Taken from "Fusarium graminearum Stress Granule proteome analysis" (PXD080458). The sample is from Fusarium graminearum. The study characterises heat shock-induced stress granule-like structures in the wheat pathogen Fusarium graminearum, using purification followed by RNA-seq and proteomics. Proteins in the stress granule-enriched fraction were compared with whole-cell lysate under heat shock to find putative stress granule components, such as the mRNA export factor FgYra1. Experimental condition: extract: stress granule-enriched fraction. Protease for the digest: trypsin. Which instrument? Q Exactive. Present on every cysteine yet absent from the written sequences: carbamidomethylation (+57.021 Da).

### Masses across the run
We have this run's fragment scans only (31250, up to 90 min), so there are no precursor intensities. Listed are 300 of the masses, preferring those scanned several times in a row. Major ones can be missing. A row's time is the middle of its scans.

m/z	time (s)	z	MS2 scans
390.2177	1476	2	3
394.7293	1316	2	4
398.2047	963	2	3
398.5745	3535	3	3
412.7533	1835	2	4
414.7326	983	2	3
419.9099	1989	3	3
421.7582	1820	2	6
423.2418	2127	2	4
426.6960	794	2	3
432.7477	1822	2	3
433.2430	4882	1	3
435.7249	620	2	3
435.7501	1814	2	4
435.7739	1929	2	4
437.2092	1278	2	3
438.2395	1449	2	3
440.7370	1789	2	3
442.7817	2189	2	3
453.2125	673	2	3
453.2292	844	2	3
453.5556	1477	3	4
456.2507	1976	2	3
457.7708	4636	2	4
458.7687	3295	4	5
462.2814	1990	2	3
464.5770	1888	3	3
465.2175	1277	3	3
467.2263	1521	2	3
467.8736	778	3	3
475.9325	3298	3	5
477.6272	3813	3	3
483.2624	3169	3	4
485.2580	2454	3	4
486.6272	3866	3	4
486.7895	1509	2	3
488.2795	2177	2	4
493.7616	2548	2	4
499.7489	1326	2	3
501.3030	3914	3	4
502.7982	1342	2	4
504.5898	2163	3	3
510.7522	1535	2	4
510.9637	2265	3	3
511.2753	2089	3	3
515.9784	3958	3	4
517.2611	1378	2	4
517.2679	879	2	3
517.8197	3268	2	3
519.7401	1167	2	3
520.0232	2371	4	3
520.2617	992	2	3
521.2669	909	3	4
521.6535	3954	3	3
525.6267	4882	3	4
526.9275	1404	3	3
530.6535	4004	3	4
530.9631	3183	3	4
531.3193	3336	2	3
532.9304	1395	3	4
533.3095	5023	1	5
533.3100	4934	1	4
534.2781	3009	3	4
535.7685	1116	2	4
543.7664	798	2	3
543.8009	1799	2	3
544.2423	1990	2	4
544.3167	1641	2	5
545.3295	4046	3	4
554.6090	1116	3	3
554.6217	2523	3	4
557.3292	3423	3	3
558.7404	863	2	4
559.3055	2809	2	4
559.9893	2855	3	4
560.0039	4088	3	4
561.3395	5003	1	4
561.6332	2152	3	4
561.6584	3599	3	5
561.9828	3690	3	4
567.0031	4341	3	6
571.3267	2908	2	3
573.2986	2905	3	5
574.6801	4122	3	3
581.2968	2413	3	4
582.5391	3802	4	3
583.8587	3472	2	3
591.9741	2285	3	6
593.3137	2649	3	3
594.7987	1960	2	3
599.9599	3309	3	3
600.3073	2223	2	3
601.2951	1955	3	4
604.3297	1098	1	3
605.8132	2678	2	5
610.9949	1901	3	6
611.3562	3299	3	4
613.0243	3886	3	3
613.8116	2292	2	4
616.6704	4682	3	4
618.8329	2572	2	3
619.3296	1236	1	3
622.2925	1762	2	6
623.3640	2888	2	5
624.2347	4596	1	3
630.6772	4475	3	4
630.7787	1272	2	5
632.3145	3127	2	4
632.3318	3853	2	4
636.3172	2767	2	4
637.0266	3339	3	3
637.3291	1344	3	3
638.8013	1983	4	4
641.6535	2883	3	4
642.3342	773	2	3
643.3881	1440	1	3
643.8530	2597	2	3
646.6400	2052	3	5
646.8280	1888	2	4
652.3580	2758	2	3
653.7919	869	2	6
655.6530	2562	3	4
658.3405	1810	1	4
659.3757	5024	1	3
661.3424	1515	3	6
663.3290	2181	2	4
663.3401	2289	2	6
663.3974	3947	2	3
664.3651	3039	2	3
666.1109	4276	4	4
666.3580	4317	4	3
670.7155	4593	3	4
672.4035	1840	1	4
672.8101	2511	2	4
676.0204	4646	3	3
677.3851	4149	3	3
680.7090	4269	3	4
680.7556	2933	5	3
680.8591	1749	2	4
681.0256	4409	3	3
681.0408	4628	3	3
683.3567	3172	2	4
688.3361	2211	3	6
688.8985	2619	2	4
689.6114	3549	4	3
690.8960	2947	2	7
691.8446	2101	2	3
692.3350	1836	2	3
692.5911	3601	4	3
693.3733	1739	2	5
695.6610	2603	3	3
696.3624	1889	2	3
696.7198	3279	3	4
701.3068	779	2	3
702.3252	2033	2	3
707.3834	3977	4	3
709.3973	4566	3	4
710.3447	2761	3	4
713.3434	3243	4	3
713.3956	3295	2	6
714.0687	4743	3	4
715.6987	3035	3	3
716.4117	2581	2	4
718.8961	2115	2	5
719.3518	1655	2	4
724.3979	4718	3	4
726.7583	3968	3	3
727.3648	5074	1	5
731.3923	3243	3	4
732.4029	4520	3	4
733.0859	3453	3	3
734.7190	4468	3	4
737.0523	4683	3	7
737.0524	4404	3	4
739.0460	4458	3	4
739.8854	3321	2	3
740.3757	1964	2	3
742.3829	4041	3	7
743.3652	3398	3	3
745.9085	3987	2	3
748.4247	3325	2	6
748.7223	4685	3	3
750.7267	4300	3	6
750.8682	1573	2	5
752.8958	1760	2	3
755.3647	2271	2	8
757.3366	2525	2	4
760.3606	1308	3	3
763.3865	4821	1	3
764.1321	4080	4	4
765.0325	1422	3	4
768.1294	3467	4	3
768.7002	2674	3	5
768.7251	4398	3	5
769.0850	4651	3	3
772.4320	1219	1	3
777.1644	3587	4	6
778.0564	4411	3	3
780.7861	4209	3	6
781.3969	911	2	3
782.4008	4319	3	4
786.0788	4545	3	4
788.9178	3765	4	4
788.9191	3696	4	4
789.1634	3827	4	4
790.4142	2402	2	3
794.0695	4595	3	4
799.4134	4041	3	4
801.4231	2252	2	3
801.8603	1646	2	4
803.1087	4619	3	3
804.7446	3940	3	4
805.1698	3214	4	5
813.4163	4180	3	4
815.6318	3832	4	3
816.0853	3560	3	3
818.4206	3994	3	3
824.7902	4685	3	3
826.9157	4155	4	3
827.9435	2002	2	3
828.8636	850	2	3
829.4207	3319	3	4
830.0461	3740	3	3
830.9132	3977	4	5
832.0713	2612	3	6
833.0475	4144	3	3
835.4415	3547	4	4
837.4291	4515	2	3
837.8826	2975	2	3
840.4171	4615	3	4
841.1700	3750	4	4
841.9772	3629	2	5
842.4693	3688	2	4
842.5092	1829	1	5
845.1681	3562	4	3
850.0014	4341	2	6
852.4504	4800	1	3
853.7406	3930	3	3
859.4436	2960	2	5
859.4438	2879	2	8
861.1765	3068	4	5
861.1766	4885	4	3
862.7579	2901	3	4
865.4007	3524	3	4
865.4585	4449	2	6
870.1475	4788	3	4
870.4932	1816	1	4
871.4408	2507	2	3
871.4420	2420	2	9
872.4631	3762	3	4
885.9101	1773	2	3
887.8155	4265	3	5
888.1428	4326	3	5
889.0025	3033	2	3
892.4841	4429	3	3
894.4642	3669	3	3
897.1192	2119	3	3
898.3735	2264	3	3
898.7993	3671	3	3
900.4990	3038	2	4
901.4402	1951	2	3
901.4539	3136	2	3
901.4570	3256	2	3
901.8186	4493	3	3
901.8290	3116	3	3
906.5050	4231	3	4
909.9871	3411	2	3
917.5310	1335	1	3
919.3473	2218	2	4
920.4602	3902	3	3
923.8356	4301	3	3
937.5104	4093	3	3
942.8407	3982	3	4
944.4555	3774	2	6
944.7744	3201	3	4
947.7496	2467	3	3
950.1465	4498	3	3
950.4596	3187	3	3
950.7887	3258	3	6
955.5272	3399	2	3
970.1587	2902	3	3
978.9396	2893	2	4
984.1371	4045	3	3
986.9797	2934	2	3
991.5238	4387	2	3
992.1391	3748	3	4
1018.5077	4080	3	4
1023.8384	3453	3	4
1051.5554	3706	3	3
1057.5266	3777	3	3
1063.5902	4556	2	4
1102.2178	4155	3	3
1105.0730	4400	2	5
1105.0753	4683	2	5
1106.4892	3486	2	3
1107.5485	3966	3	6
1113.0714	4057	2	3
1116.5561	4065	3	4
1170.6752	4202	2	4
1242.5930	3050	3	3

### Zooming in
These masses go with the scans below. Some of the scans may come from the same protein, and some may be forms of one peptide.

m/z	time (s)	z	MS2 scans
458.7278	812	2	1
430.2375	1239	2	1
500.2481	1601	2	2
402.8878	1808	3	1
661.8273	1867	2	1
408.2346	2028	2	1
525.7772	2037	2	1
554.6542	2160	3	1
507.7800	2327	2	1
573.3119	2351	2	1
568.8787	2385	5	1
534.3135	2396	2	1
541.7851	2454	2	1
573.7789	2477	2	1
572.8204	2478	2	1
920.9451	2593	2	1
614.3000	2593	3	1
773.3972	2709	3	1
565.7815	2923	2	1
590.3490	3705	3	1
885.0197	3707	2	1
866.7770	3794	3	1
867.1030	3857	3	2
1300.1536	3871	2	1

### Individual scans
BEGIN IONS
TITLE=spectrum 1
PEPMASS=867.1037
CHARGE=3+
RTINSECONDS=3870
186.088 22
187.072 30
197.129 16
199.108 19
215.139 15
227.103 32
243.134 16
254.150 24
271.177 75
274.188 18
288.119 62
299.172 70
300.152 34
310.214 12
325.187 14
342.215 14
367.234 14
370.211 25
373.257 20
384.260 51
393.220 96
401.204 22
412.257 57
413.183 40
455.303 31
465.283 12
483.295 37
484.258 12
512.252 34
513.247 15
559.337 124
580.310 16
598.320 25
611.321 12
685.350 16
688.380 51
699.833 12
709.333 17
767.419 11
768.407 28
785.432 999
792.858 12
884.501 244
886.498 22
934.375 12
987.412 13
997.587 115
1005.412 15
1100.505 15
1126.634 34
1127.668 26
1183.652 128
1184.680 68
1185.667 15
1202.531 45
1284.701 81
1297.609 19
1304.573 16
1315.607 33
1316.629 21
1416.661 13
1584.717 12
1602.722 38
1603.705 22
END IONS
Match: GAGLLADSSNN(deam)GSGLTGELVPEWVVR 0.80; alternatively GAGLLADSSN(deam)NGSGLTGELVPEWVVR 0.15
From: GCS light chain (FUG_LOCUS506485, A0A2H3H1I5, Gibberella zeae)
Annotation, taking the likeliest candidate: 186.088: b3, 187.072: int(AD), 197.129: int(VP), 199.108: int(PE-CO), 215.139: int(LT), 227.103: int(PE), 243.134: int(EL), 271.177: a4, 274.188: y2, 288.119: int(TGE), 299.172: b4, 310.214: int(LVP), 373.257: y3, 384.260: a5, 393.220: y6^2, 401.204: int(LTGE), 412.257: b5, 413.183: int(PEW), 465.283: b6-H2O, 483.295: b6, 512.252: int(VPEW), 559.337: y4, 580.310: b7-H2O, 598.320: b7, 611.321: int(PEWVV), 685.350: b8, 688.380: y5, 767.419: y6-H2O, 768.407: y6-NH3, 785.432: y6, 884.501: y7, 997.587: y8, 1126.634: y9, 1183.652: y10, 1202.531: b14, 1284.701: y11, 1297.609: b15-H2O, 1315.607: b15, 1416.661: b16, 1584.717: b18-H2O, 1602.722: b18

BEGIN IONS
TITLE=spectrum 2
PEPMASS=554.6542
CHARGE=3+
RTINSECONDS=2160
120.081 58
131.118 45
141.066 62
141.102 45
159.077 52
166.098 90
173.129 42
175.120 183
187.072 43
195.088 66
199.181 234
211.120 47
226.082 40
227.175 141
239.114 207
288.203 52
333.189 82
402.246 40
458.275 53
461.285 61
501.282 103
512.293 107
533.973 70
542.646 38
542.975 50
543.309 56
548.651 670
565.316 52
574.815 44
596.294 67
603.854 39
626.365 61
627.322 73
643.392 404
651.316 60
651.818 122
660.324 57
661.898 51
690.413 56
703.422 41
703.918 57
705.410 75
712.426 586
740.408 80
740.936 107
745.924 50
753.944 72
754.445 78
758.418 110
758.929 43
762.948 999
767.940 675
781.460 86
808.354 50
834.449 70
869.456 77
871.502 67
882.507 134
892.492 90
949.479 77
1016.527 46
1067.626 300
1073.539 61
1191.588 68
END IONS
Match: HTTVRPVIDQINLR 0.99
From: GCS light chain (FUG_LOCUS506485, A0A2H3H1I5, Gibberella zeae)
Annotation: 175.120: y1, 211.120: a2, 239.114: b2, 288.203: y2, 402.246: y3, 458.275: int(TTVR), 501.282: b9-H2O^2, 548.651: p-H2O^3, 565.316: b10-H2O^2, 603.854: y10-NH3^2, 626.365: y5-NH3, 643.392: y5, 661.898: y11^2, 703.422: y12-H2O^2, 703.918: y12-NH3^2, 712.426: y12^2, 740.408: y6-H2O, 753.944: y13-H2O^2, 754.445: y13-H2O^2 M+1, 758.418: y6, 762.948: y13^2, 871.502: y7, 1067.626: y9

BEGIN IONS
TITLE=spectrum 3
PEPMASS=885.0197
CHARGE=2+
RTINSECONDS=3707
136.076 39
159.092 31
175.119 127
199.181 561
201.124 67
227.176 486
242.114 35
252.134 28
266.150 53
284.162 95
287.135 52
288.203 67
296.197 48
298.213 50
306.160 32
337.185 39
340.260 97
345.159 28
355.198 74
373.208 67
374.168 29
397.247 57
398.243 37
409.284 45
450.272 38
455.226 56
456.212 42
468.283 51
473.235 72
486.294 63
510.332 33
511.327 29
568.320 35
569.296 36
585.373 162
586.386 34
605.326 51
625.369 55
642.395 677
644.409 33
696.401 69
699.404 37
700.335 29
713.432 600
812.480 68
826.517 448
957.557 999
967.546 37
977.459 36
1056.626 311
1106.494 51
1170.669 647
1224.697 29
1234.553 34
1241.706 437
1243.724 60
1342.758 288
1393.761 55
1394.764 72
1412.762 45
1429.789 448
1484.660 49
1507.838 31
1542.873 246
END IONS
Match: LILSTANVMLAGPSIIR 0.99
From: GCS light chain (FUG_LOCUS506485, A0A2H3H1I5, Gibberella zeae)
Annotation: 175.119: y1, 199.181: a2, 201.124: int(LS), 227.176: b2, 242.114: int(GPS), 287.135: int(TAN), 288.203: y2, 340.260: b3, 345.159: int(NVM), 355.198: int(GPSI), 373.208: int(LSTA), 374.168: int(STAN), 409.284: b4-H2O, 510.332: b5-H2O, 585.373: y5, 625.369: y6-NH3, 642.395: y6, 696.401: b7-NH3, 826.517: y8, 957.557: y9, 1170.669: y11, 1241.706: y12, 1342.758: y13, 1412.762: y14-NH3, 1429.789: y14, 1542.873: y15
Looks chimeric with: IWGTVPATTLESYQEEQDWIMR, charge 3, m/z 885.09; its peaks: 306.160: y2, 605.326: y4, 977.459: y7, 1106.494: y8, 1234.553: y9, 1484.660: y11

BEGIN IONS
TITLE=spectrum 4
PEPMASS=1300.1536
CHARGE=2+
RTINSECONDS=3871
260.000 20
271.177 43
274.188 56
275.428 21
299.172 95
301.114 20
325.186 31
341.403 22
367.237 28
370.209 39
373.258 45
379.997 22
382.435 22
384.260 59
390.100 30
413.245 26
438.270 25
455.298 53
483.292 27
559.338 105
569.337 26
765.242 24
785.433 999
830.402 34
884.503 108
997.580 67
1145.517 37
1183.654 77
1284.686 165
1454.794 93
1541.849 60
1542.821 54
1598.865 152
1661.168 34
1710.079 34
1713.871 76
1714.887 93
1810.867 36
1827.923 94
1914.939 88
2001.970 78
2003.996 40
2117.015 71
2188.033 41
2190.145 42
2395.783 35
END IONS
Match: GAGLLADSSNN(deam)GSGLTGELVPEWVVR 0.98
From: GCS light chain (FUG_LOCUS506485, A0A2H3H1I5, Gibberella zeae)
Annotation: 271.177: a4, 274.188: y2, 299.172: b4, 373.258: y3, 455.298: a6, 483.292: b6, 559.338: y4, 785.433: y6, 884.503: y7, 997.580: y8, 1145.517: b13, 1183.654: y10, 1284.686: y11, 1454.794: y13, 1541.849: y14, 1598.865: y15, 1713.871: y16, 1714.887: y16 M+1, 1810.867: y17-NH3, 1827.923: y17, 1914.939: y18, 2001.970: y19, 2117.015: y20, 2188.033: y21

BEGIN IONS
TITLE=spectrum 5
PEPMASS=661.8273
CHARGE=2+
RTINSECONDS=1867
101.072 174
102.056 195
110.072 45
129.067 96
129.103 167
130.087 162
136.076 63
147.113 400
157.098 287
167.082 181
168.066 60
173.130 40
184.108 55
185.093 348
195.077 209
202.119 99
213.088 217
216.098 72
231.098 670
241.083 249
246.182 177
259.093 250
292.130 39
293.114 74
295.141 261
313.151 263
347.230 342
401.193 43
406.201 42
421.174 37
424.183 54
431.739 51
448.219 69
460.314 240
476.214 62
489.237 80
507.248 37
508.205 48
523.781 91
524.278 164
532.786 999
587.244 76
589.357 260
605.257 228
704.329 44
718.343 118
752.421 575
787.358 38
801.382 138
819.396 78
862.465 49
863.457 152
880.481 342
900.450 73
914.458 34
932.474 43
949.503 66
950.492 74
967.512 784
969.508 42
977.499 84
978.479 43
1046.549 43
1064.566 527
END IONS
Match: EEPSQYEITVK 0.99
From: GCS light chain (FUG_LOCUS506485, A0A2H3H1I5, Gibberella zeae)
Annotation: 101.072: Q immonium, 102.056: a1, 129.103: y1-H2O, 130.087: y1-NH3, 136.076: Y immonium, 147.113: y1, 157.098: int(PS-CO), 167.082: int(PS-H2O), 185.093: int(PS), 216.098: int(SQ), 231.098: a2, 241.083: b2-H2O, 246.182: y2, 259.093: b2, 292.130: int(QY), 293.114: int(YE), 295.141: int(PSQ-H2O), 313.151: int(PSQ), 347.230: y3, 406.201: int(YEI), 421.174: int(QYE), 431.739: y7-H2O^2, 460.314: y4, 476.214: int(PSQY), 507.248: int(YEIT), 508.205: int(SQYE), 523.781: y9-H2O^2, 524.278: y9-NH3^2, 532.786: y9^2, 589.357: y5, 605.257: int(PSQYE), 718.343: int(PSQYEI), 752.421: y6, 862.465: y7-H2O, 863.457: y7-NH3, 880.481: y7, 949.503: y8-H2O, 950.492: y8-NH3, 967.512: y8, 1046.549: y9-H2O, 1064.566: y9

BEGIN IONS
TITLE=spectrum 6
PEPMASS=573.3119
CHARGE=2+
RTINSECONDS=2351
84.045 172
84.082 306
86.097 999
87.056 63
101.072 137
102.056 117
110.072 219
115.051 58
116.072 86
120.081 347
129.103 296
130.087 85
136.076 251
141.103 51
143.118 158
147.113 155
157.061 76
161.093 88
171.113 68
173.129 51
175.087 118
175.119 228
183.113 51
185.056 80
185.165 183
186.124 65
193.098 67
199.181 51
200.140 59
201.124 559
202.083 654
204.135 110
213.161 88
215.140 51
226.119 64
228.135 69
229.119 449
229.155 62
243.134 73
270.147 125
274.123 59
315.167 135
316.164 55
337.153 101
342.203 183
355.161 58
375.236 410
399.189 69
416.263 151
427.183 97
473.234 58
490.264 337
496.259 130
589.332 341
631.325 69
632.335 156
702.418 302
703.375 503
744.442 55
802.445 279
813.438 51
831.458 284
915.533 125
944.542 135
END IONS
Match: SNLELVN(deam)SLR 0.99
From: GCS light chain (FUG_LOCUS506485, A0A2H3H1I5, Gibberella zeae)
Annotation: 84.045: E-H2O immonium, 86.097: L/I immonium, 87.056: N immonium, 102.056: E immonium, 175.119: y1, 185.056: b2-NH3, 202.083: b2, 315.167: b3, 342.203: int(ELV), 375.236: y3, 427.183: b4-NH3, 473.234: y4-NH3, 490.264: y4, 589.332: y5, 702.418: y6, 831.458: y7, 944.542: y8

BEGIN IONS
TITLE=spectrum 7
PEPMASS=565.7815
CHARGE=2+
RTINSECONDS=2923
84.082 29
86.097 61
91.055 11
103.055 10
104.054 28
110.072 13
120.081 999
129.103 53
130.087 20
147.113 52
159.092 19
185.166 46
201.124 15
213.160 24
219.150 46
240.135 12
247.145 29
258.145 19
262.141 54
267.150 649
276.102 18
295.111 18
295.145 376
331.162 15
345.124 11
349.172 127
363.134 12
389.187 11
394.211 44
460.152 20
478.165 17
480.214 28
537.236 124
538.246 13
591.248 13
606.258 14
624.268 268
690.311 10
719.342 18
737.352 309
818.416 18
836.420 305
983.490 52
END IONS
Match: FFVLSGMSDK 0.99
From: GCS light chain (FUG_LOCUS506485, A0A2H3H1I5, Gibberella zeae)
Annotation: 84.082: K-NH3 immonium, 86.097: L/I immonium, 104.054: M immonium, 120.081: F immonium, 129.103: y1-H2O, 130.087: y1-NH3, 147.113: y1, 185.166: int(VL-CO), 201.124: int(LS), 213.160: int(VL), 219.150: int(FV-CO), 240.135: int(LSG-H2O), 247.145: int(FV), 258.145: int(LSG), 262.141: y2, 267.150: a2, 276.102: int(SGM), 295.145: b2, 331.162: y3-H2O, 349.172: y3, 363.134: int(SGMS), 389.187: int(LSGM), 394.211: b3, 480.214: y4, 537.236: y5, 606.258: y6-H2O, 624.268: y6, 719.342: y7-H2O, 737.352: y7, 818.416: y8-H2O, 836.420: y8, 983.490: y9

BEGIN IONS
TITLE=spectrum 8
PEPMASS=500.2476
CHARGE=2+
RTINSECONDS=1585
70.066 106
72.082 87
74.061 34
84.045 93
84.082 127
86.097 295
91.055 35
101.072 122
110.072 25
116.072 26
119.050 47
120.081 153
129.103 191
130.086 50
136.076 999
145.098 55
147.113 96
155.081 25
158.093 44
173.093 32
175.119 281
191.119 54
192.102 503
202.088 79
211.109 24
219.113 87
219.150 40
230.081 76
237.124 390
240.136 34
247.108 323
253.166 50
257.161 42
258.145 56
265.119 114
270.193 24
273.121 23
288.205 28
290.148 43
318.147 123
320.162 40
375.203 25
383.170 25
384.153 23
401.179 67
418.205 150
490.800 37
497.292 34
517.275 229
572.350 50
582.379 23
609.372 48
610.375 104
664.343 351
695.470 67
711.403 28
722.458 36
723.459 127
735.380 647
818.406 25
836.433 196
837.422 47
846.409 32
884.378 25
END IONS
Match: YTAFVQDR 0.99
From: GCS light chain (FUG_LOCUS506485, A0A2H3H1I5, Gibberella zeae)
Annotation: 72.082: V immonium, 74.061: T immonium, 84.045: Q-NH3 immonium, 101.072: Q immonium, 120.081: F immonium, 136.076: Y immonium, 145.098: int(TA-CO), 155.081: int(TA-H2O), 158.093: y1-NH3, 173.093: int(TA), 175.119: y1, 191.119: int(AF-CO), 219.113: int(AF), 237.124: a2, 247.108: b2-H2O, 265.119: b2, 273.121: y2-NH3, 290.148: y2, 318.147: b3-H2O, 320.162: int(TAF), 375.203: int(FVQ), 401.179: y3-NH3, 418.205: y3, 517.275: y4, 664.343: y5, 735.380: y6, 836.433: y7

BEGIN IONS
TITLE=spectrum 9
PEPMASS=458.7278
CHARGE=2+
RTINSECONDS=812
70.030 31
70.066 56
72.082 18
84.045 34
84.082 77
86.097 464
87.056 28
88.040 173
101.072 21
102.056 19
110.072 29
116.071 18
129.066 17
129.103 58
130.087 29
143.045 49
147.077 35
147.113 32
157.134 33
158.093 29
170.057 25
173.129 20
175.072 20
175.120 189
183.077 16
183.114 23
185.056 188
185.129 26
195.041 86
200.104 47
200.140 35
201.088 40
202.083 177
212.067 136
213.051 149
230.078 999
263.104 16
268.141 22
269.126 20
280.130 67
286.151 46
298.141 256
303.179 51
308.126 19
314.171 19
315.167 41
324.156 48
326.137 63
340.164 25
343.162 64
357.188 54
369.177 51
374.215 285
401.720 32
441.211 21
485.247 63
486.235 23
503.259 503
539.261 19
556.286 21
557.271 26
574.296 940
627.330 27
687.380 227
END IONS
Match: DNIAEAQR 0.99
From: GCS light chain (FUG_LOCUS506485, A0A2H3H1I5, Gibberella zeae)
Annotation: 84.045: E-H2O immonium, 86.097: L/I immonium, 87.056: N immonium, 88.040: a1, 101.072: Q immonium, 102.056: E immonium, 157.134: int(IA-CO), 158.093: y1-NH3, 175.120: y1, 183.077: int(AE-H2O), 185.129: int(IA), 200.104: int(AQ), 201.088: int(AE), 202.083: a2, 212.067: b2-H2O, 213.051: b2-NH3, 230.078: b2, 286.151: y2-NH3, 303.179: y2, 314.171: int(IAE), 315.167: a3, 326.137: b3-NH3, 343.162: b3, 357.188: y3-NH3, 374.215: y3, 485.247: y4-H2O, 486.235: y4-NH3, 503.259: y4, 556.286: y5-H2O, 557.271: y5-NH3, 574.296: y5, 687.380: y6

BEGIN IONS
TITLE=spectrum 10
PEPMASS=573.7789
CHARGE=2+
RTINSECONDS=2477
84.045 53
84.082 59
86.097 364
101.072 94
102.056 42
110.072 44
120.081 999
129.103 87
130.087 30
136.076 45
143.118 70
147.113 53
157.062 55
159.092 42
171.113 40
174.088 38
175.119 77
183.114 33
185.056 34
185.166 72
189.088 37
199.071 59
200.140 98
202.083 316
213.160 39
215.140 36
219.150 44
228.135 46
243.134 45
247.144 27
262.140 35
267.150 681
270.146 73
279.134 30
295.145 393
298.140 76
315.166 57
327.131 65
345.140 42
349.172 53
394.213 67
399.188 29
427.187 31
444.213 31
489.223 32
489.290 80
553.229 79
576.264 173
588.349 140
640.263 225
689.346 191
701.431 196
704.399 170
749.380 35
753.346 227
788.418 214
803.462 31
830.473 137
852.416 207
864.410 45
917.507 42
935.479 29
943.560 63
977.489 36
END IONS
Compared with scan 7, the neutral mass is about 15.99 Da heavier. Shared peaks include scan 7's b2, b3, y1, y2 and y3. Shifted by that mass: that scan's y5 to 553.229, y6 to 640.263, y7 to 753.346, y8 to 852.416.
Match: FFVLSGM(ox)SDK 0.99
From: GCS light chain (FUG_LOCUS506485, A0A2H3H1I5, Gibberella zeae)
Annotation: 84.082: K-NH3 immonium, 86.097: L/I immonium, 120.081: F immonium, 129.103: y1-H2O, 130.087: y1-NH3, 147.113: y1, 185.166: int(VL-CO), 213.160: int(VL), 219.150: int(FV-CO), 247.144: int(FV), 262.140: y2, 267.150: a2, 295.145: b2, 349.172: y3, 394.213: b3, 489.290: b4-H2O, 553.229: y5, 576.264: y6-CH4SO, 640.263: y6, 689.346: y7-CH4SO, 753.346: y7, 788.418: y8-CH4SO, 852.416: y8, 935.479: y9-CH4SO
Looks chimeric with: SNLELVNSLR, charge 2, m/z 572.82; its peaks: 175.119: y1, 202.083: b2, 315.166: b3, 444.213: b4, 588.349: y5, 701.431: y6, 830.473: y7, 943.560: y8

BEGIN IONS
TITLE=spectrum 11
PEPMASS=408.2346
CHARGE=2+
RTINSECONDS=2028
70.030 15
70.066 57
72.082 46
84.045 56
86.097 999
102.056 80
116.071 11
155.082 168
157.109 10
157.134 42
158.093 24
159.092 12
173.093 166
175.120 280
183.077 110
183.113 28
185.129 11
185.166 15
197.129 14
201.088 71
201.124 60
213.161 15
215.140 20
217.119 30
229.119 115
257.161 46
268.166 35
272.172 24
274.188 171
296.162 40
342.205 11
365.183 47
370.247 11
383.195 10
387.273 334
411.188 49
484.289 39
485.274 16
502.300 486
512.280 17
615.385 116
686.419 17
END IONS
Match: EALDLVR 0.99
From: GCS light chain (FUG_LOCUS506485, A0A2H3H1I5, Gibberella zeae)
Annotation: 72.082: V immonium, 84.045: E-H2O immonium, 86.097: L/I immonium, 102.056: a1, 157.109: y1-H2O, 157.134: int(AL-CO), 158.093: y1-NH3, 173.093: a2, 175.120: y1, 183.077: b2-H2O, 185.129: int(AL), 185.166: int(LV-CO), 201.088: b2, 201.124: int(LD-CO), 213.161: int(LV), 229.119: int(LD), 257.161: y2-NH3, 274.188: y2, 296.162: b3-H2O, 342.205: int(LDL), 370.247: y3-NH3, 387.273: y3, 411.188: b4-H2O, 484.289: y4-H2O, 485.274: y4-NH3, 502.300: y4, 615.385: y5, 686.419: y6

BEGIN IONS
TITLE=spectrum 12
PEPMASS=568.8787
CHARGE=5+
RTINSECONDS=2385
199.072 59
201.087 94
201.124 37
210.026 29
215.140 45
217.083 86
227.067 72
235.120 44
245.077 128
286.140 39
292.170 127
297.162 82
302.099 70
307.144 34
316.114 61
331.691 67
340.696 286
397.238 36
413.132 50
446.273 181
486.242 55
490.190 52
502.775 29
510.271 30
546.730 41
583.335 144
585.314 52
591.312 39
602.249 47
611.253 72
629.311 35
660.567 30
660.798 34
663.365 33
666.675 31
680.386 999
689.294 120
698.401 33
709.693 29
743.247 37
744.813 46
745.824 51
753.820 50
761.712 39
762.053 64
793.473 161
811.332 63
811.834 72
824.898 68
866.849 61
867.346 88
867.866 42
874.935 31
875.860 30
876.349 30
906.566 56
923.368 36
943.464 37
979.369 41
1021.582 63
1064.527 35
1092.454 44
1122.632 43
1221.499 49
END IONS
Match: LAEDEGVELHVHNDCTDILPHGTLR 0.90
From: GCS light chain (FUG_LOCUS506485, A0A2H3H1I5, Gibberella zeae)
Annotation: 199.072: int(TD-H2O), 201.087: int(AE), 215.140: int(TL), 217.083: int(TD), 227.067: int(ED-H2O), 235.120: int(PH), 245.077: int(ED), 286.140: int(EGV), 292.170: y5^2, 302.099: int(DEG), 316.114: int(AED), 331.691: y6-H2O^2, 340.696: y6^2, 397.238: y7^2, 446.273: y4, 502.775: y9-NH3^2, 583.335: y5, 663.365: y6-NH3, 666.675: y17^3, 680.386: y6, 709.693: y18^3, 761.712: y20^3, 762.053: y20^3 M+1, 793.473: y7, 824.898: y14^2, 906.566: y8, 1021.582: y9, 1122.632: y10

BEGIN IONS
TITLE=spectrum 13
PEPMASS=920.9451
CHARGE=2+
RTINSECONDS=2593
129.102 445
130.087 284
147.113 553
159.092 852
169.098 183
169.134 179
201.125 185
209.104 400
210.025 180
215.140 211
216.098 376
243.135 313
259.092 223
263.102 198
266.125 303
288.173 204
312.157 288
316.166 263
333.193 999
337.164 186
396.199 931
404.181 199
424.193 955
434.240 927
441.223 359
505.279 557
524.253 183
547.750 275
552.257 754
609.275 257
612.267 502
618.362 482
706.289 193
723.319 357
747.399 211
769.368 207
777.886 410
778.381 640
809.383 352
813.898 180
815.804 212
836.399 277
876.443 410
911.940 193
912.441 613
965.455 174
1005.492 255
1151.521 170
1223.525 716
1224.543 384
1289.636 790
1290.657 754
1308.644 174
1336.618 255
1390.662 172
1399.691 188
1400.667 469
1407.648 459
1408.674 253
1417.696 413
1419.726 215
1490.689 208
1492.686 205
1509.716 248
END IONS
Match: TNAHQGNLEEELATWK 0.99
From: GCS light chain (FUG_LOCUS506485, A0A2H3H1I5, Gibberella zeae)
Annotation: 129.102: y1-H2O, 130.087: y1-NH3, 147.113: y1, 159.092: W immonium, 209.104: int(AH), 215.140: int(LE-CO), 216.098: b2, 243.135: int(LE), 259.092: int(EE), 266.125: int(HQ), 316.166: y2-NH3, 333.193: y2, 337.164: int(AHQ), 396.199: a4, 424.193: b4, 434.240: y3, 505.279: y4, 547.750: b10^2, 552.257: b5, 609.275: b6, 612.267: b11^2, 618.362: y5, 706.289: b7-NH3, 723.319: b7, 747.399: y6, 769.368: y13-NH3^2, 777.886: y13^2, 778.381: y13^2 M+1, 836.399: b8, 876.443: y7, 911.940: p-H2O^2, 912.441: p-NH3^2, 965.455: b9, 1005.492: y8, 1223.525: b11, 1289.636: y11, 1336.618: b12, 1399.691: y12-H2O, 1400.667: y12-NH3, 1407.648: b13, 1417.696: y12, 1490.689: b14-H2O

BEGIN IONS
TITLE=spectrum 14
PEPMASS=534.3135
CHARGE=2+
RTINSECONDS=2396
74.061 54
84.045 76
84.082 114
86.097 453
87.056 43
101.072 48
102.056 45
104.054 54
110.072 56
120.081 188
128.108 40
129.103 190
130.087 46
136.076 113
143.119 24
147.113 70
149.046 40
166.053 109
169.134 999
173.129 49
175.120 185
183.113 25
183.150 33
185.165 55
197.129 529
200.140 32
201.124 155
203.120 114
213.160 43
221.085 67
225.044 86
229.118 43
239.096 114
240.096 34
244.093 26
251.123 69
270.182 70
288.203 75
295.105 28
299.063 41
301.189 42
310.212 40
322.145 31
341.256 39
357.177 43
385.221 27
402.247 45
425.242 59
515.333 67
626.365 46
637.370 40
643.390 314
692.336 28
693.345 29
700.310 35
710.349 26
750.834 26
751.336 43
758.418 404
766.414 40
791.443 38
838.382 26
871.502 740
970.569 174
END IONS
Compared with scan 2, the neutral mass is about 594.33 Da lighter. The peaks in common include that scan's y1, y2, y3, y5, y6 and y7.
Match: PVIDQINLR 0.99
From: GCS light chain (FUG_LOCUS506485, A0A2H3H1I5, Gibberella zeae)
Annotation: 84.045: Q-NH3 immonium, 86.097: L/I immonium, 87.056: N immonium, 101.072: Q immonium, 169.134: a2, 175.120: y1, 185.165: int(VI-CO), 197.129: b2, 201.124: int(ID-CO), 213.160: int(VI), 229.118: int(ID), 244.093: int(DQ), 288.203: y2, 310.212: b3, 357.177: int(IDQ), 385.221: y3-NH3, 402.247: y3, 425.242: b4, 515.333: y4, 626.365: y5-NH3, 643.390: y5, 758.418: y6, 871.502: y7, 970.569: y8

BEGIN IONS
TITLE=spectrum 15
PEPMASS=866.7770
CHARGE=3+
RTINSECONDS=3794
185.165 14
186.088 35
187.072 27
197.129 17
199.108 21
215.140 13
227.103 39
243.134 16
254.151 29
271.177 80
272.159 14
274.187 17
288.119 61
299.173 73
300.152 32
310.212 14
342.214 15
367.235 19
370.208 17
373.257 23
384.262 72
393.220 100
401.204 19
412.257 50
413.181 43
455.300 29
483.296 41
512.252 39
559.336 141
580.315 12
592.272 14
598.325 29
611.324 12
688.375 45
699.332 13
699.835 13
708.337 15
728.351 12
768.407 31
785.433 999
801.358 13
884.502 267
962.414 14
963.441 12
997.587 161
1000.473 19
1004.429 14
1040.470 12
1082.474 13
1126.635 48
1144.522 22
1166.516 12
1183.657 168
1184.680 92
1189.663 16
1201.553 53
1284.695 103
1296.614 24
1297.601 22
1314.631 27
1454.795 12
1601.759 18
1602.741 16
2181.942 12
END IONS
Compared with scan 4, this peptide measures about 0.98 Da lighter. Recurring here: that scan's y3, y4, y6, y7, y8, y10, y11 and y13. Shifted by that mass: scan 4's b13 to 1144.522.
Match: GAGLLADSSNNGSGLTGELVPEWVVR 0.99
From: GCS light chain (FUG_LOCUS506485, A0A2H3H1I5, Gibberella zeae)
Annotation: 186.088: b3, 187.072: int(AD), 197.129: int(VP), 199.108: int(PE-CO), 215.140: int(LT), 227.103: int(PE), 243.134: int(EL), 254.151: int(GLT-H2O), 271.177: a4, 272.159: int(GLT), 274.187: y2, 288.119: int(TGE), 299.173: b4, 310.212: int(LVP), 373.257: y3, 384.262: a5, 393.220: y6^2, 401.204: int(LTGE), 412.257: b5, 413.181: int(PEW), 455.300: a6, 483.296: b6, 512.252: int(VPEW), 559.336: y4, 580.315: b7-H2O, 598.325: b7, 611.324: int(PEWVV), 688.375: y5, 768.407: y6-NH3, 785.433: y6, 884.502: y7, 997.587: y8, 1000.473: b11, 1040.470: b12-NH3, 1126.635: y9, 1144.522: b13, 1183.657: y10, 1201.553: b14, 1284.695: y11, 1296.614: b15-H2O, 1297.601: b15-NH3, 1314.631: b15, 1454.795: y13, 1601.759: b18

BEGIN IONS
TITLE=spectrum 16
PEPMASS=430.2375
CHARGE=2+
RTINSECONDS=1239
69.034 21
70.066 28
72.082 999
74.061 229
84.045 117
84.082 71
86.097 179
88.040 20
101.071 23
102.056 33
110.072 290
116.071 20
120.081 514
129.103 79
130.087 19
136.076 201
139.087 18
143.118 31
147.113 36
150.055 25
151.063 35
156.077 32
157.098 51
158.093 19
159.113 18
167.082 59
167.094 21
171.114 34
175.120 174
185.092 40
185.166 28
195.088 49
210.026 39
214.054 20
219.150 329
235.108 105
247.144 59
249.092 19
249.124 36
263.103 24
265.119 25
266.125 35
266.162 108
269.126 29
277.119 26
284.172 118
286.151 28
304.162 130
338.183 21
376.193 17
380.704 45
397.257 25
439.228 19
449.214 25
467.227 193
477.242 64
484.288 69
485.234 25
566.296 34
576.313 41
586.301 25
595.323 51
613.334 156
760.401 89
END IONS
Match: VFESLHK 0.99
From: GCS light chain (FUG_LOCUS506485, A0A2H3H1I5, Gibberella zeae)
Annotation: 72.082: V immonium, 84.045: E-H2O immonium, 84.082: K-NH3 immonium, 86.097: L/I immonium, 102.056: E immonium, 110.072: H immonium, 120.081: F immonium, 129.103: y1-H2O, 130.087: y1-NH3, 147.113: y1, 219.150: a2, 247.144: b2, 249.124: int(FE-CO), 266.162: y2-H2O, 277.119: int(FE), 284.172: y2, 338.183: int(SLH), 380.704: y6^2, 397.257: y3, 467.227: int(ESLH), 484.288: y4, 595.323: y5-H2O, 613.334: y5, 760.401: y6

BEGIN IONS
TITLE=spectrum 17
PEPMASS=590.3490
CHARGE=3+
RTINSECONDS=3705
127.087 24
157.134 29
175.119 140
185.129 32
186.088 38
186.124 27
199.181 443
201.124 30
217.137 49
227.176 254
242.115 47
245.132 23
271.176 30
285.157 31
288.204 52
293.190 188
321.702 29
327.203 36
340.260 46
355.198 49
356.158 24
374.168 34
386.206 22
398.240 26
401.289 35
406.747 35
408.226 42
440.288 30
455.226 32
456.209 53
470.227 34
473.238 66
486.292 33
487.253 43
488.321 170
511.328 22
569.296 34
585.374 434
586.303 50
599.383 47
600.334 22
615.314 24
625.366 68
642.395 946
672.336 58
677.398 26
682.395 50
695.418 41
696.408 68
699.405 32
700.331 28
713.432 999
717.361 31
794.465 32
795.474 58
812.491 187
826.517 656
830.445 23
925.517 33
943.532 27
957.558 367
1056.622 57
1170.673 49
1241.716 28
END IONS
The same neutral mass as scan 3, at another charge and at about the same time. Recurring here: that scan's y1, y2, y5, y6, y8, y9, y11 and y12.
Match: LILSTANVMLAGPSIIR 0.99
From: GCS light chain (FUG_LOCUS506485, A0A2H3H1I5, Gibberella zeae)
Annotation: 157.134: int(LA-CO), 175.119: y1, 185.129: int(LA), 186.088: int(AN), 199.181: a2, 201.124: int(LS), 217.137: int(ML-CO), 227.176: b2, 242.115: int(GPS), 245.132: int(ML), 271.176: y2-NH3, 285.157: int(ANV), 288.204: y2, 293.190: y5^2, 321.702: y6^2, 340.260: b3, 355.198: int(GPSI), 374.168: int(STAN), 386.206: int(TANV), 401.289: y3, 488.321: y4, 585.374: y5, 599.383: b6, 625.366: y6-NH3, 642.395: y6, 695.418: b7-H2O, 696.408: y7-NH3, 812.491: b8, 826.517: y8, 925.517: b9-H2O, 943.532: b9, 957.558: y9, 1056.622: b10, 1170.673: y11, 1241.716: y12

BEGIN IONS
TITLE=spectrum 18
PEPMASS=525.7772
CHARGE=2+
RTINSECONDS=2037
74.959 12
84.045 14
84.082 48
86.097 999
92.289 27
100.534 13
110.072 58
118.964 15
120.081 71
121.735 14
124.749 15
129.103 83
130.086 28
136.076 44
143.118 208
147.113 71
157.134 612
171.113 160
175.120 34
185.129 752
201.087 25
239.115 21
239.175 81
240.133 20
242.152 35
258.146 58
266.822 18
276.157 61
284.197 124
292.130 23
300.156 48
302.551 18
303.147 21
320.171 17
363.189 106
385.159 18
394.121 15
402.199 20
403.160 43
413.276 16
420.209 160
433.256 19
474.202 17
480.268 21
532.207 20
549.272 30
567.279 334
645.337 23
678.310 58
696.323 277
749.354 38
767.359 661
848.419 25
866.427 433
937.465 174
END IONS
Match: LAVAEFGSEK 0.99
From: GCS light chain (FUG_LOCUS506485, A0A2H3H1I5, Gibberella zeae)
Annotation: 84.045: E-H2O immonium, 84.082: K-NH3 immonium, 86.097: L/I immonium, 120.081: F immonium, 129.103: y1-H2O, 130.086: y1-NH3, 143.118: int(AV-CO), 147.113: y1, 157.134: a2, 171.113: int(AV), 185.129: b2, 201.087: int(AE), 242.152: int(AVA), 258.146: y2-H2O, 276.157: y2, 284.197: b3, 292.130: int(FGS), 300.156: int(VAE), 363.189: y3, 402.199: y4-H2O, 420.209: y4, 549.272: y5-H2O, 567.279: y5, 678.310: y6-H2O, 696.323: y6, 749.354: y7-H2O, 767.359: y7, 848.419: y8-H2O, 866.427: y8, 937.465: y9

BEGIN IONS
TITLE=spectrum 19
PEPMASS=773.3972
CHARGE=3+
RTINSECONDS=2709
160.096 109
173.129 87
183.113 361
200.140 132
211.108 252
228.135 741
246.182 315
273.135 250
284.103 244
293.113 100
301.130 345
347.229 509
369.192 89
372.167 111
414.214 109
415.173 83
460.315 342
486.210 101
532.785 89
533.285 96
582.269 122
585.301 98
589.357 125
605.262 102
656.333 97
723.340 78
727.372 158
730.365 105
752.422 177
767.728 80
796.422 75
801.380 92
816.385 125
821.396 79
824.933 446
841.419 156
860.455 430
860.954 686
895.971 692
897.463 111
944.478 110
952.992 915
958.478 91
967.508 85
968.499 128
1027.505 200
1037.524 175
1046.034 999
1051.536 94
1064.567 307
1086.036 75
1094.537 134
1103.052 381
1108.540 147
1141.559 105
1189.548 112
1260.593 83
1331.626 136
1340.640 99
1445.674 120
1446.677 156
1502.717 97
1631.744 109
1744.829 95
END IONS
Relative to scan 5, the neutral mass is about 995.53 Da heavier. Shared peaks include that scan's y2, y3, y4, y5, y6, y8, y9 and y9^2.
Match: INWNAAGLREEPSQYEITVK 0.99
From: GCS light chain (FUG_LOCUS506485, A0A2H3H1I5, Gibberella zeae)
Annotation: 200.140: a2, 211.108: b2-NH3, 228.135: b2, 246.182: y2, 273.135: int(NW-CO), 293.113: int(YE), 301.130: int(NW), 347.229: y3, 372.167: int(WNA), 414.214: b3, 415.173: int(NWN), 460.315: y4, 486.210: int(NWNA), 532.785: y9^2, 533.285: y9^2 M+1, 582.269: b5-NH3, 589.357: y5, 605.262: int(PSQYE), 752.422: y6, 767.728: p-NH3^3, 796.422: y13^2, 824.933: y14^2, 860.455: y15^2, 860.954: y15^2 M+1, 895.971: y16^2, 944.478: y17-NH3^2, 952.992: y17^2, 967.508: y8, 1037.524: y18-NH3^2, 1046.034: y18^2, 1064.567: y9, 1094.537: y19-NH3^2, 1103.052: y19^2

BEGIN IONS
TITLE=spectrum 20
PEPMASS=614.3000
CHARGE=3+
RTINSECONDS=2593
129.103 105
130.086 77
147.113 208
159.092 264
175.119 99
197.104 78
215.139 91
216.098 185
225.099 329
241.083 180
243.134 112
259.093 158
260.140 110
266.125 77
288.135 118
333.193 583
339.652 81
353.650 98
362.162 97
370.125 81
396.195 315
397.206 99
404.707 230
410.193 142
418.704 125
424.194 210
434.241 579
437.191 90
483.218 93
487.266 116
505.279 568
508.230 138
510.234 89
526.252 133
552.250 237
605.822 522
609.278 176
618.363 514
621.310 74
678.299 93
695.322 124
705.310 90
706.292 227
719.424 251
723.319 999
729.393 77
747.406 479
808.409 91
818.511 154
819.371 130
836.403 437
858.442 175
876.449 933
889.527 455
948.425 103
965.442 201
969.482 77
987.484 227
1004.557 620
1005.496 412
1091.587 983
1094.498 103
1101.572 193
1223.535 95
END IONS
Same neutral mass as scan 13, at another charge and at about the same time. The peaks in common include scan 13's y1, y2, y3, y4, y5, y6, y7 and y8.
Match: TNAHQGNLEEELATWK 0.99
From: GCS light chain (FUG_LOCUS506485, A0A2H3H1I5, Gibberella zeae)
Annotation: 129.103: y1-H2O, 130.086: y1-NH3, 147.113: y1, 159.092: W immonium, 215.139: int(LE-CO), 216.098: b2, 241.083: int(EE-H2O), 243.134: int(LE), 259.093: int(EE), 260.140: int(TW-CO), 266.125: int(HQ), 288.135: int(TW), 333.193: y2, 353.650: b7-NH3^2, 362.162: b7^2, 410.193: b8-NH3^2, 418.704: b8^2, 424.194: b4, 434.241: y3, 437.191: int(HQGN), 487.266: y4-H2O, 505.279: y4, 552.250: b5, 609.278: b6, 618.363: y5, 695.322: b13-H2O^2, 705.310: b7-H2O, 706.292: b7-NH3, 723.319: b7, 729.393: y6-H2O, 747.406: y6, 808.409: a8, 819.371: b8-NH3, 836.403: b8, 858.442: y7-H2O, 876.449: y7, 948.425: b9-NH3, 965.442: b9, 987.484: y8-H2O, 1005.496: y8, 1094.498: b10, 1223.535: b11
Looks chimeric with: HSDAVFNLIGR, charge 2, m/z 614.82; its peaks: 175.119: y1, 225.099: b2, 510.234: b5, 719.424: y6, 889.527: y8, 1004.557: y9, 1091.587: y10

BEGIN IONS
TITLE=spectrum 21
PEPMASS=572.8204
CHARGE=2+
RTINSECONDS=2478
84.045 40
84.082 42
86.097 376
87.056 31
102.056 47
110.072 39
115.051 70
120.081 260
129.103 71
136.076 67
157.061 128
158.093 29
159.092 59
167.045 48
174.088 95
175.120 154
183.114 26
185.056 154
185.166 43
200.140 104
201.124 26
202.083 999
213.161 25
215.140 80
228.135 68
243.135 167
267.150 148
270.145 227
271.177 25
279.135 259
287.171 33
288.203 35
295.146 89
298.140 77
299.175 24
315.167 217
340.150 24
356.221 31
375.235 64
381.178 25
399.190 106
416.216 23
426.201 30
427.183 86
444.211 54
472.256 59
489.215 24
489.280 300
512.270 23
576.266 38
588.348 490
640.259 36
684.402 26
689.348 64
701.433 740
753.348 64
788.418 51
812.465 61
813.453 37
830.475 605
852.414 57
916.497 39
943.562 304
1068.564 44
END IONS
Relative to scan 6, the neutral mass is about 0.98 Da lighter. Shared peaks include scan 6's b2, b3, y1 and y3. Moved by the same mass: that scan's y4 to 489.280, y5 to 588.348, y6 to 701.433, y7 to 830.475, y8 to 943.562.
Match: SNLELVNSLR 0.99
From: GCS light chain (FUG_LOCUS506485, A0A2H3H1I5, Gibberella zeae)
Annotation: 84.045: E-H2O immonium, 86.097: L/I immonium, 87.056: N immonium, 102.056: E immonium, 158.093: y1-NH3, 174.088: a2, 175.120: y1, 183.114: int(SL-H2O), 185.056: b2-NH3, 185.166: int(LV-CO), 200.140: int(NL-CO), 201.124: int(SL), 202.083: b2, 213.161: int(LV), 215.140: int(LE-CO), 228.135: int(NL), 243.135: int(LE), 271.177: y2-NH3, 287.171: a3, 288.203: y2, 298.140: b3-NH3, 315.167: b3, 356.221: int(LEL), 375.235: y3, 416.216: a4, 426.201: b4-H2O, 427.183: b4-NH3, 444.211: b4, 472.256: y4-NH3, 489.280: y4, 588.348: y5, 684.402: y6-NH3, 701.433: y6, 812.465: y7-H2O, 813.453: y7-NH3, 830.475: y7, 943.562: y8

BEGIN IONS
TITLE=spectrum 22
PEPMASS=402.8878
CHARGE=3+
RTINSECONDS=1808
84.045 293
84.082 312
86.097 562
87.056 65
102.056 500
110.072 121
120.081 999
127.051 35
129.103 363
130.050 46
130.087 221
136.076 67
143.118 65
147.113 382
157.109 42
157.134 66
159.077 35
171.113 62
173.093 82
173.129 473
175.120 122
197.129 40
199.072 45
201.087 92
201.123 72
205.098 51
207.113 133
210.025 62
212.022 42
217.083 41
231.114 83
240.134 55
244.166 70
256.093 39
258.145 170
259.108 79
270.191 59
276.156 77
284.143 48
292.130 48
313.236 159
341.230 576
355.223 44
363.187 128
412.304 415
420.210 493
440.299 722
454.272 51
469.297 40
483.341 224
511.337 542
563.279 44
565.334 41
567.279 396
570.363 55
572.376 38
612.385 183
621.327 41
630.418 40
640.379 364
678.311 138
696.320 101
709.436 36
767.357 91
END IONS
Relative to scan 18, the neutral mass is about 156.10 Da heavier. The peaks in common include scan 18's y1, y2, y3, y4, y5, y6 and y7. Moved by the same mass: scan 18's b2 to 341.230 (b3 here), b3 to 440.299 (b4 here).
Match: RLAVAEFGSEK 0.99
From: GCS light chain (FUG_LOCUS506485, A0A2H3H1I5, Gibberella zeae)
Annotation: 84.045: E-H2O immonium, 84.082: K-NH3 immonium, 86.097: L/I immonium, 102.056: E immonium, 120.081: F immonium, 129.103: y1-H2O, 130.087: y1-NH3, 143.118: int(AV-CO), 147.113: y1, 171.113: int(AV), 173.093: y3-H2O^2, 199.072: int(SE-H2O), 201.087: int(AE), 205.098: int(FG), 217.083: int(SE), 258.145: y2-H2O, 270.191: b2, 276.156: y2, 284.143: y5^2, 292.130: int(FGS), 313.236: a3, 341.230: b3, 363.187: y3, 412.304: a4, 420.210: y4, 440.299: b4, 483.341: a5, 511.337: b5, 567.279: y5, 612.385: a6, 640.379: b6, 678.311: y6-H2O, 696.320: y6, 767.357: y7

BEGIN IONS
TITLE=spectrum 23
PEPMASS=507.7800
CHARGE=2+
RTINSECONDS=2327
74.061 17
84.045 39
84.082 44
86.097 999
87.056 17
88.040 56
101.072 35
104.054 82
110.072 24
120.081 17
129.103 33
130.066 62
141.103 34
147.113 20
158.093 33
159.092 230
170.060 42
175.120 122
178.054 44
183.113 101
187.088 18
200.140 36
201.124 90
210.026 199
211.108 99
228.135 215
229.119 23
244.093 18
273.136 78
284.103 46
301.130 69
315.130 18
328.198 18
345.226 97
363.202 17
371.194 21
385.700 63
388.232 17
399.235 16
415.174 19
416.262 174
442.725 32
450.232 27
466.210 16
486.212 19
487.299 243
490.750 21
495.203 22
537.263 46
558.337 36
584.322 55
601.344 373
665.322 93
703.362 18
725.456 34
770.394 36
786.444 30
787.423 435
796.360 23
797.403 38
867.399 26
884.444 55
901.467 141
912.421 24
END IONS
Match: INWNAAGLR 0.99
From: GCS light chain (FUG_LOCUS506485, A0A2H3H1I5, Gibberella zeae)
Annotation: 86.097: L/I immonium, 87.056: N immonium, 158.093: y1-NH3, 159.092: W immonium, 175.120: y1, 200.140: a2, 211.108: b2-NH3, 228.135: b2, 273.136: int(NW-CO), 301.130: int(NW), 328.198: y3-NH3, 345.226: y3, 385.700: y7-NH3^2, 399.235: y4-NH3, 415.174: int(NWN), 416.262: y4, 442.725: y8-NH3^2, 486.212: int(NWNA), 487.299: y5, 584.322: y6-NH3, 601.344: y6, 770.394: y7-NH3, 787.423: y7, 884.444: y8-NH3, 901.467: y8

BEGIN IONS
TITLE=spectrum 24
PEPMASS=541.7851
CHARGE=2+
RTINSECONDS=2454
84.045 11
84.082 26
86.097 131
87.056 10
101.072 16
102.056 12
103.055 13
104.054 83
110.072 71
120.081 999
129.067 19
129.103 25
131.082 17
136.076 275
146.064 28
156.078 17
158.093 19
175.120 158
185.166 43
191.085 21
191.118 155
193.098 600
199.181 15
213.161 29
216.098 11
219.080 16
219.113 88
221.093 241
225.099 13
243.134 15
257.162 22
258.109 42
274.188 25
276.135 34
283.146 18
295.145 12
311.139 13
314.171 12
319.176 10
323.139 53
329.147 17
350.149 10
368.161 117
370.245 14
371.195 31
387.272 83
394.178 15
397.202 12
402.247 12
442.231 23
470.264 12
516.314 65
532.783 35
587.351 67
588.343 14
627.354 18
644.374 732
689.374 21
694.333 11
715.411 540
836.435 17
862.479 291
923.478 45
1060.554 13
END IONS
Match: GYFAGAELVR 0.99
From: GCS light chain (FUG_LOCUS506485, A0A2H3H1I5, Gibberella zeae)
Annotation: 84.045: E-H2O immonium, 86.097: L/I immonium, 101.072: int(AG-CO), 102.056: E immonium, 120.081: F immonium, 129.067: int(AG), 136.076: Y immonium, 158.093: y1-NH3, 175.120: y1, 185.166: int(LV-CO), 191.118: int(FA-CO), 193.098: a2, 213.161: int(LV), 219.113: int(FA), 221.093: b2, 243.134: int(EL), 257.162: y2-NH3, 258.109: int(GAE), 274.188: y2, 276.135: int(FAG), 283.146: int(YF-CO), 311.139: int(YF), 314.171: int(AEL), 329.147: int(AGAE), 350.149: b3-H2O, 368.161: b3, 370.245: y3-NH3, 371.195: int(GAEL), 387.272: y3, 516.314: y4, 532.783: p-H2O^2, 587.351: y5, 644.374: y6, 715.411: y7, 862.479: y8

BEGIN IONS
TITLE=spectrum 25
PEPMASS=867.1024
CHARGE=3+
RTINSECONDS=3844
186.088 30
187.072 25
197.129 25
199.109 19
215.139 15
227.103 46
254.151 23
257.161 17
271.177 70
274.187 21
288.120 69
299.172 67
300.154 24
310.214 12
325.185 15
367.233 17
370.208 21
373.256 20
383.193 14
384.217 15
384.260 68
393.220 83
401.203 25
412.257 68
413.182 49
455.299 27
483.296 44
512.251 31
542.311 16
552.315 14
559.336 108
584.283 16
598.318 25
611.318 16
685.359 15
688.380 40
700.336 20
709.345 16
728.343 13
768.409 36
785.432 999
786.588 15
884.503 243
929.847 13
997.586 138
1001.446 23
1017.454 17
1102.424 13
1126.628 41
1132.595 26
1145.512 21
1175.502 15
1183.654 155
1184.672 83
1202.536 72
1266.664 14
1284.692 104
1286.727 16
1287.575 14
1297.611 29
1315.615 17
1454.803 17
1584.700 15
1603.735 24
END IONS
The same neutral mass as scan 4, in a different charge state and at about the same time. Shared peaks include that scan's y3, y4, y6, y7, y8, y10, y11 and y13.
Match: GAGLLADSSNN(deam)GSGLTGELVPEWVVR 0.85; alternatively GAGLLADSSN(deam)NGSGLTGELVPEWVVR 0.10
From: GCS light chain (FUG_LOCUS506485, A0A2H3H1I5, Gibberella zeae)
Annotation, taking the likeliest candidate: 186.088: b3, 187.072: int(AD), 197.129: int(VP), 199.109: int(PE-CO), 215.139: int(LT), 227.103: int(PE), 257.161: y2-NH3, 271.177: a4, 274.187: y2, 288.120: int(TGE), 299.172: b4, 300.154: int(LAD), 310.214: int(LVP), 373.256: y3, 384.217: y6-H2O^2, 384.260: a5, 393.220: y6^2, 401.203: int(LTGE), 412.257: b5, 413.182: int(PEW), 455.299: a6, 483.296: b6, 512.251: int(VPEW), 542.311: y4-NH3, 559.336: y4, 598.318: b7, 611.318: int(PEWVV), 685.359: b8, 688.380: y5, 768.409: y6-NH3, 785.432: y6, 884.503: y7, 997.586: y8, 1001.446: b11, 1126.628: y9, 1145.512: b13, 1183.654: y10, 1202.536: b14, 1284.692: y11, 1297.611: b15-H2O, 1315.615: b15, 1454.803: y13

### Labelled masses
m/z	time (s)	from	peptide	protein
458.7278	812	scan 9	DNIAEAQR	GCS light chain (A0A2H3H1I5)
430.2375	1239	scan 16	VFESLHK	GCS light chain (A0A2H3H1I5)
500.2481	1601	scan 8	YTAFVQDR	GCS light chain (A0A2H3H1I5)
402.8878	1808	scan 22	RLAVAEFGSEK	GCS light chain (A0A2H3H1I5)
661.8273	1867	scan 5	EEPSQYEITVK	GCS light chain (A0A2H3H1I5)
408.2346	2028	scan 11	EALDLVR	GCS light chain (A0A2H3H1I5)
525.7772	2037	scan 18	LAVAEFGSEK	GCS light chain (A0A2H3H1I5)
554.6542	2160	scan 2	HTTVRPVIDQINLR	GCS light chain (A0A2H3H1I5)
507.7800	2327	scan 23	INWNAAGLR	GCS light chain (A0A2H3H1I5)
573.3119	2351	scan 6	SNLELVN(deam)SLR	GCS light chain (A0A2H3H1I5)
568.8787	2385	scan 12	LAEDEGVELHVHNDCTDILPHGTLR	GCS light chain (A0A2H3H1I5)
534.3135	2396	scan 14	PVIDQINLR	GCS light chain (A0A2H3H1I5)
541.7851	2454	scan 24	GYFAGAELVR	GCS light chain (A0A2H3H1I5)
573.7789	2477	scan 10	FFVLSGM(ox)SDK	GCS light chain (A0A2H3H1I5)
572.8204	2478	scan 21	SNLELVNSLR	GCS light chain (A0A2H3H1I5)
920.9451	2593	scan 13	TNAHQGNLEEELATWK	GCS light chain (A0A2H3H1I5)
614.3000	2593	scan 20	TNAHQGNLEEELATWK	GCS light chain (A0A2H3H1I5)
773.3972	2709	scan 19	INWNAAGLREEPSQYEITVK	GCS light chain (A0A2H3H1I5)
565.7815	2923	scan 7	FFVLSGMSDK	GCS light chain (A0A2H3H1I5)
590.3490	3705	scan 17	LILSTANVMLAGPSIIR	GCS light chain (A0A2H3H1I5)
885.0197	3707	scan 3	LILSTANVMLAGPSIIR	GCS light chain (A0A2H3H1I5)
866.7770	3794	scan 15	GAGLLADSSNNGSGLTGELVPEWVVR	GCS light chain (A0A2H3H1I5)
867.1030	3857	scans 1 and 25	GAGLLADSSNN(deam)GSGLTGELVPEWVVR (site uncertain)	GCS light chain (A0A2H3H1I5)
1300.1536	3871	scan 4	GAGLLADSSNN(deam)GSGLTGELVPEWVVR	GCS light chain (A0A2H3H1I5)

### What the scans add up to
- Scans 1, 2, 3, 4, 5, 6, 7, 8, 9, 10, 11, 12, 13, 14, 15, 16, 17, 18, 19, 20, 21, 22, 23, 24 and 25: 18 peptides of GCS light chain (FUG_LOCUS506485, A0A2H3H1I5, Gibberella zeae). These scans cover residues 4-20, 27-44, 85-114, 122-128, 159-181, 187-197, 204-217, 229-253, 262-295 and 302-311 of its 312 residues.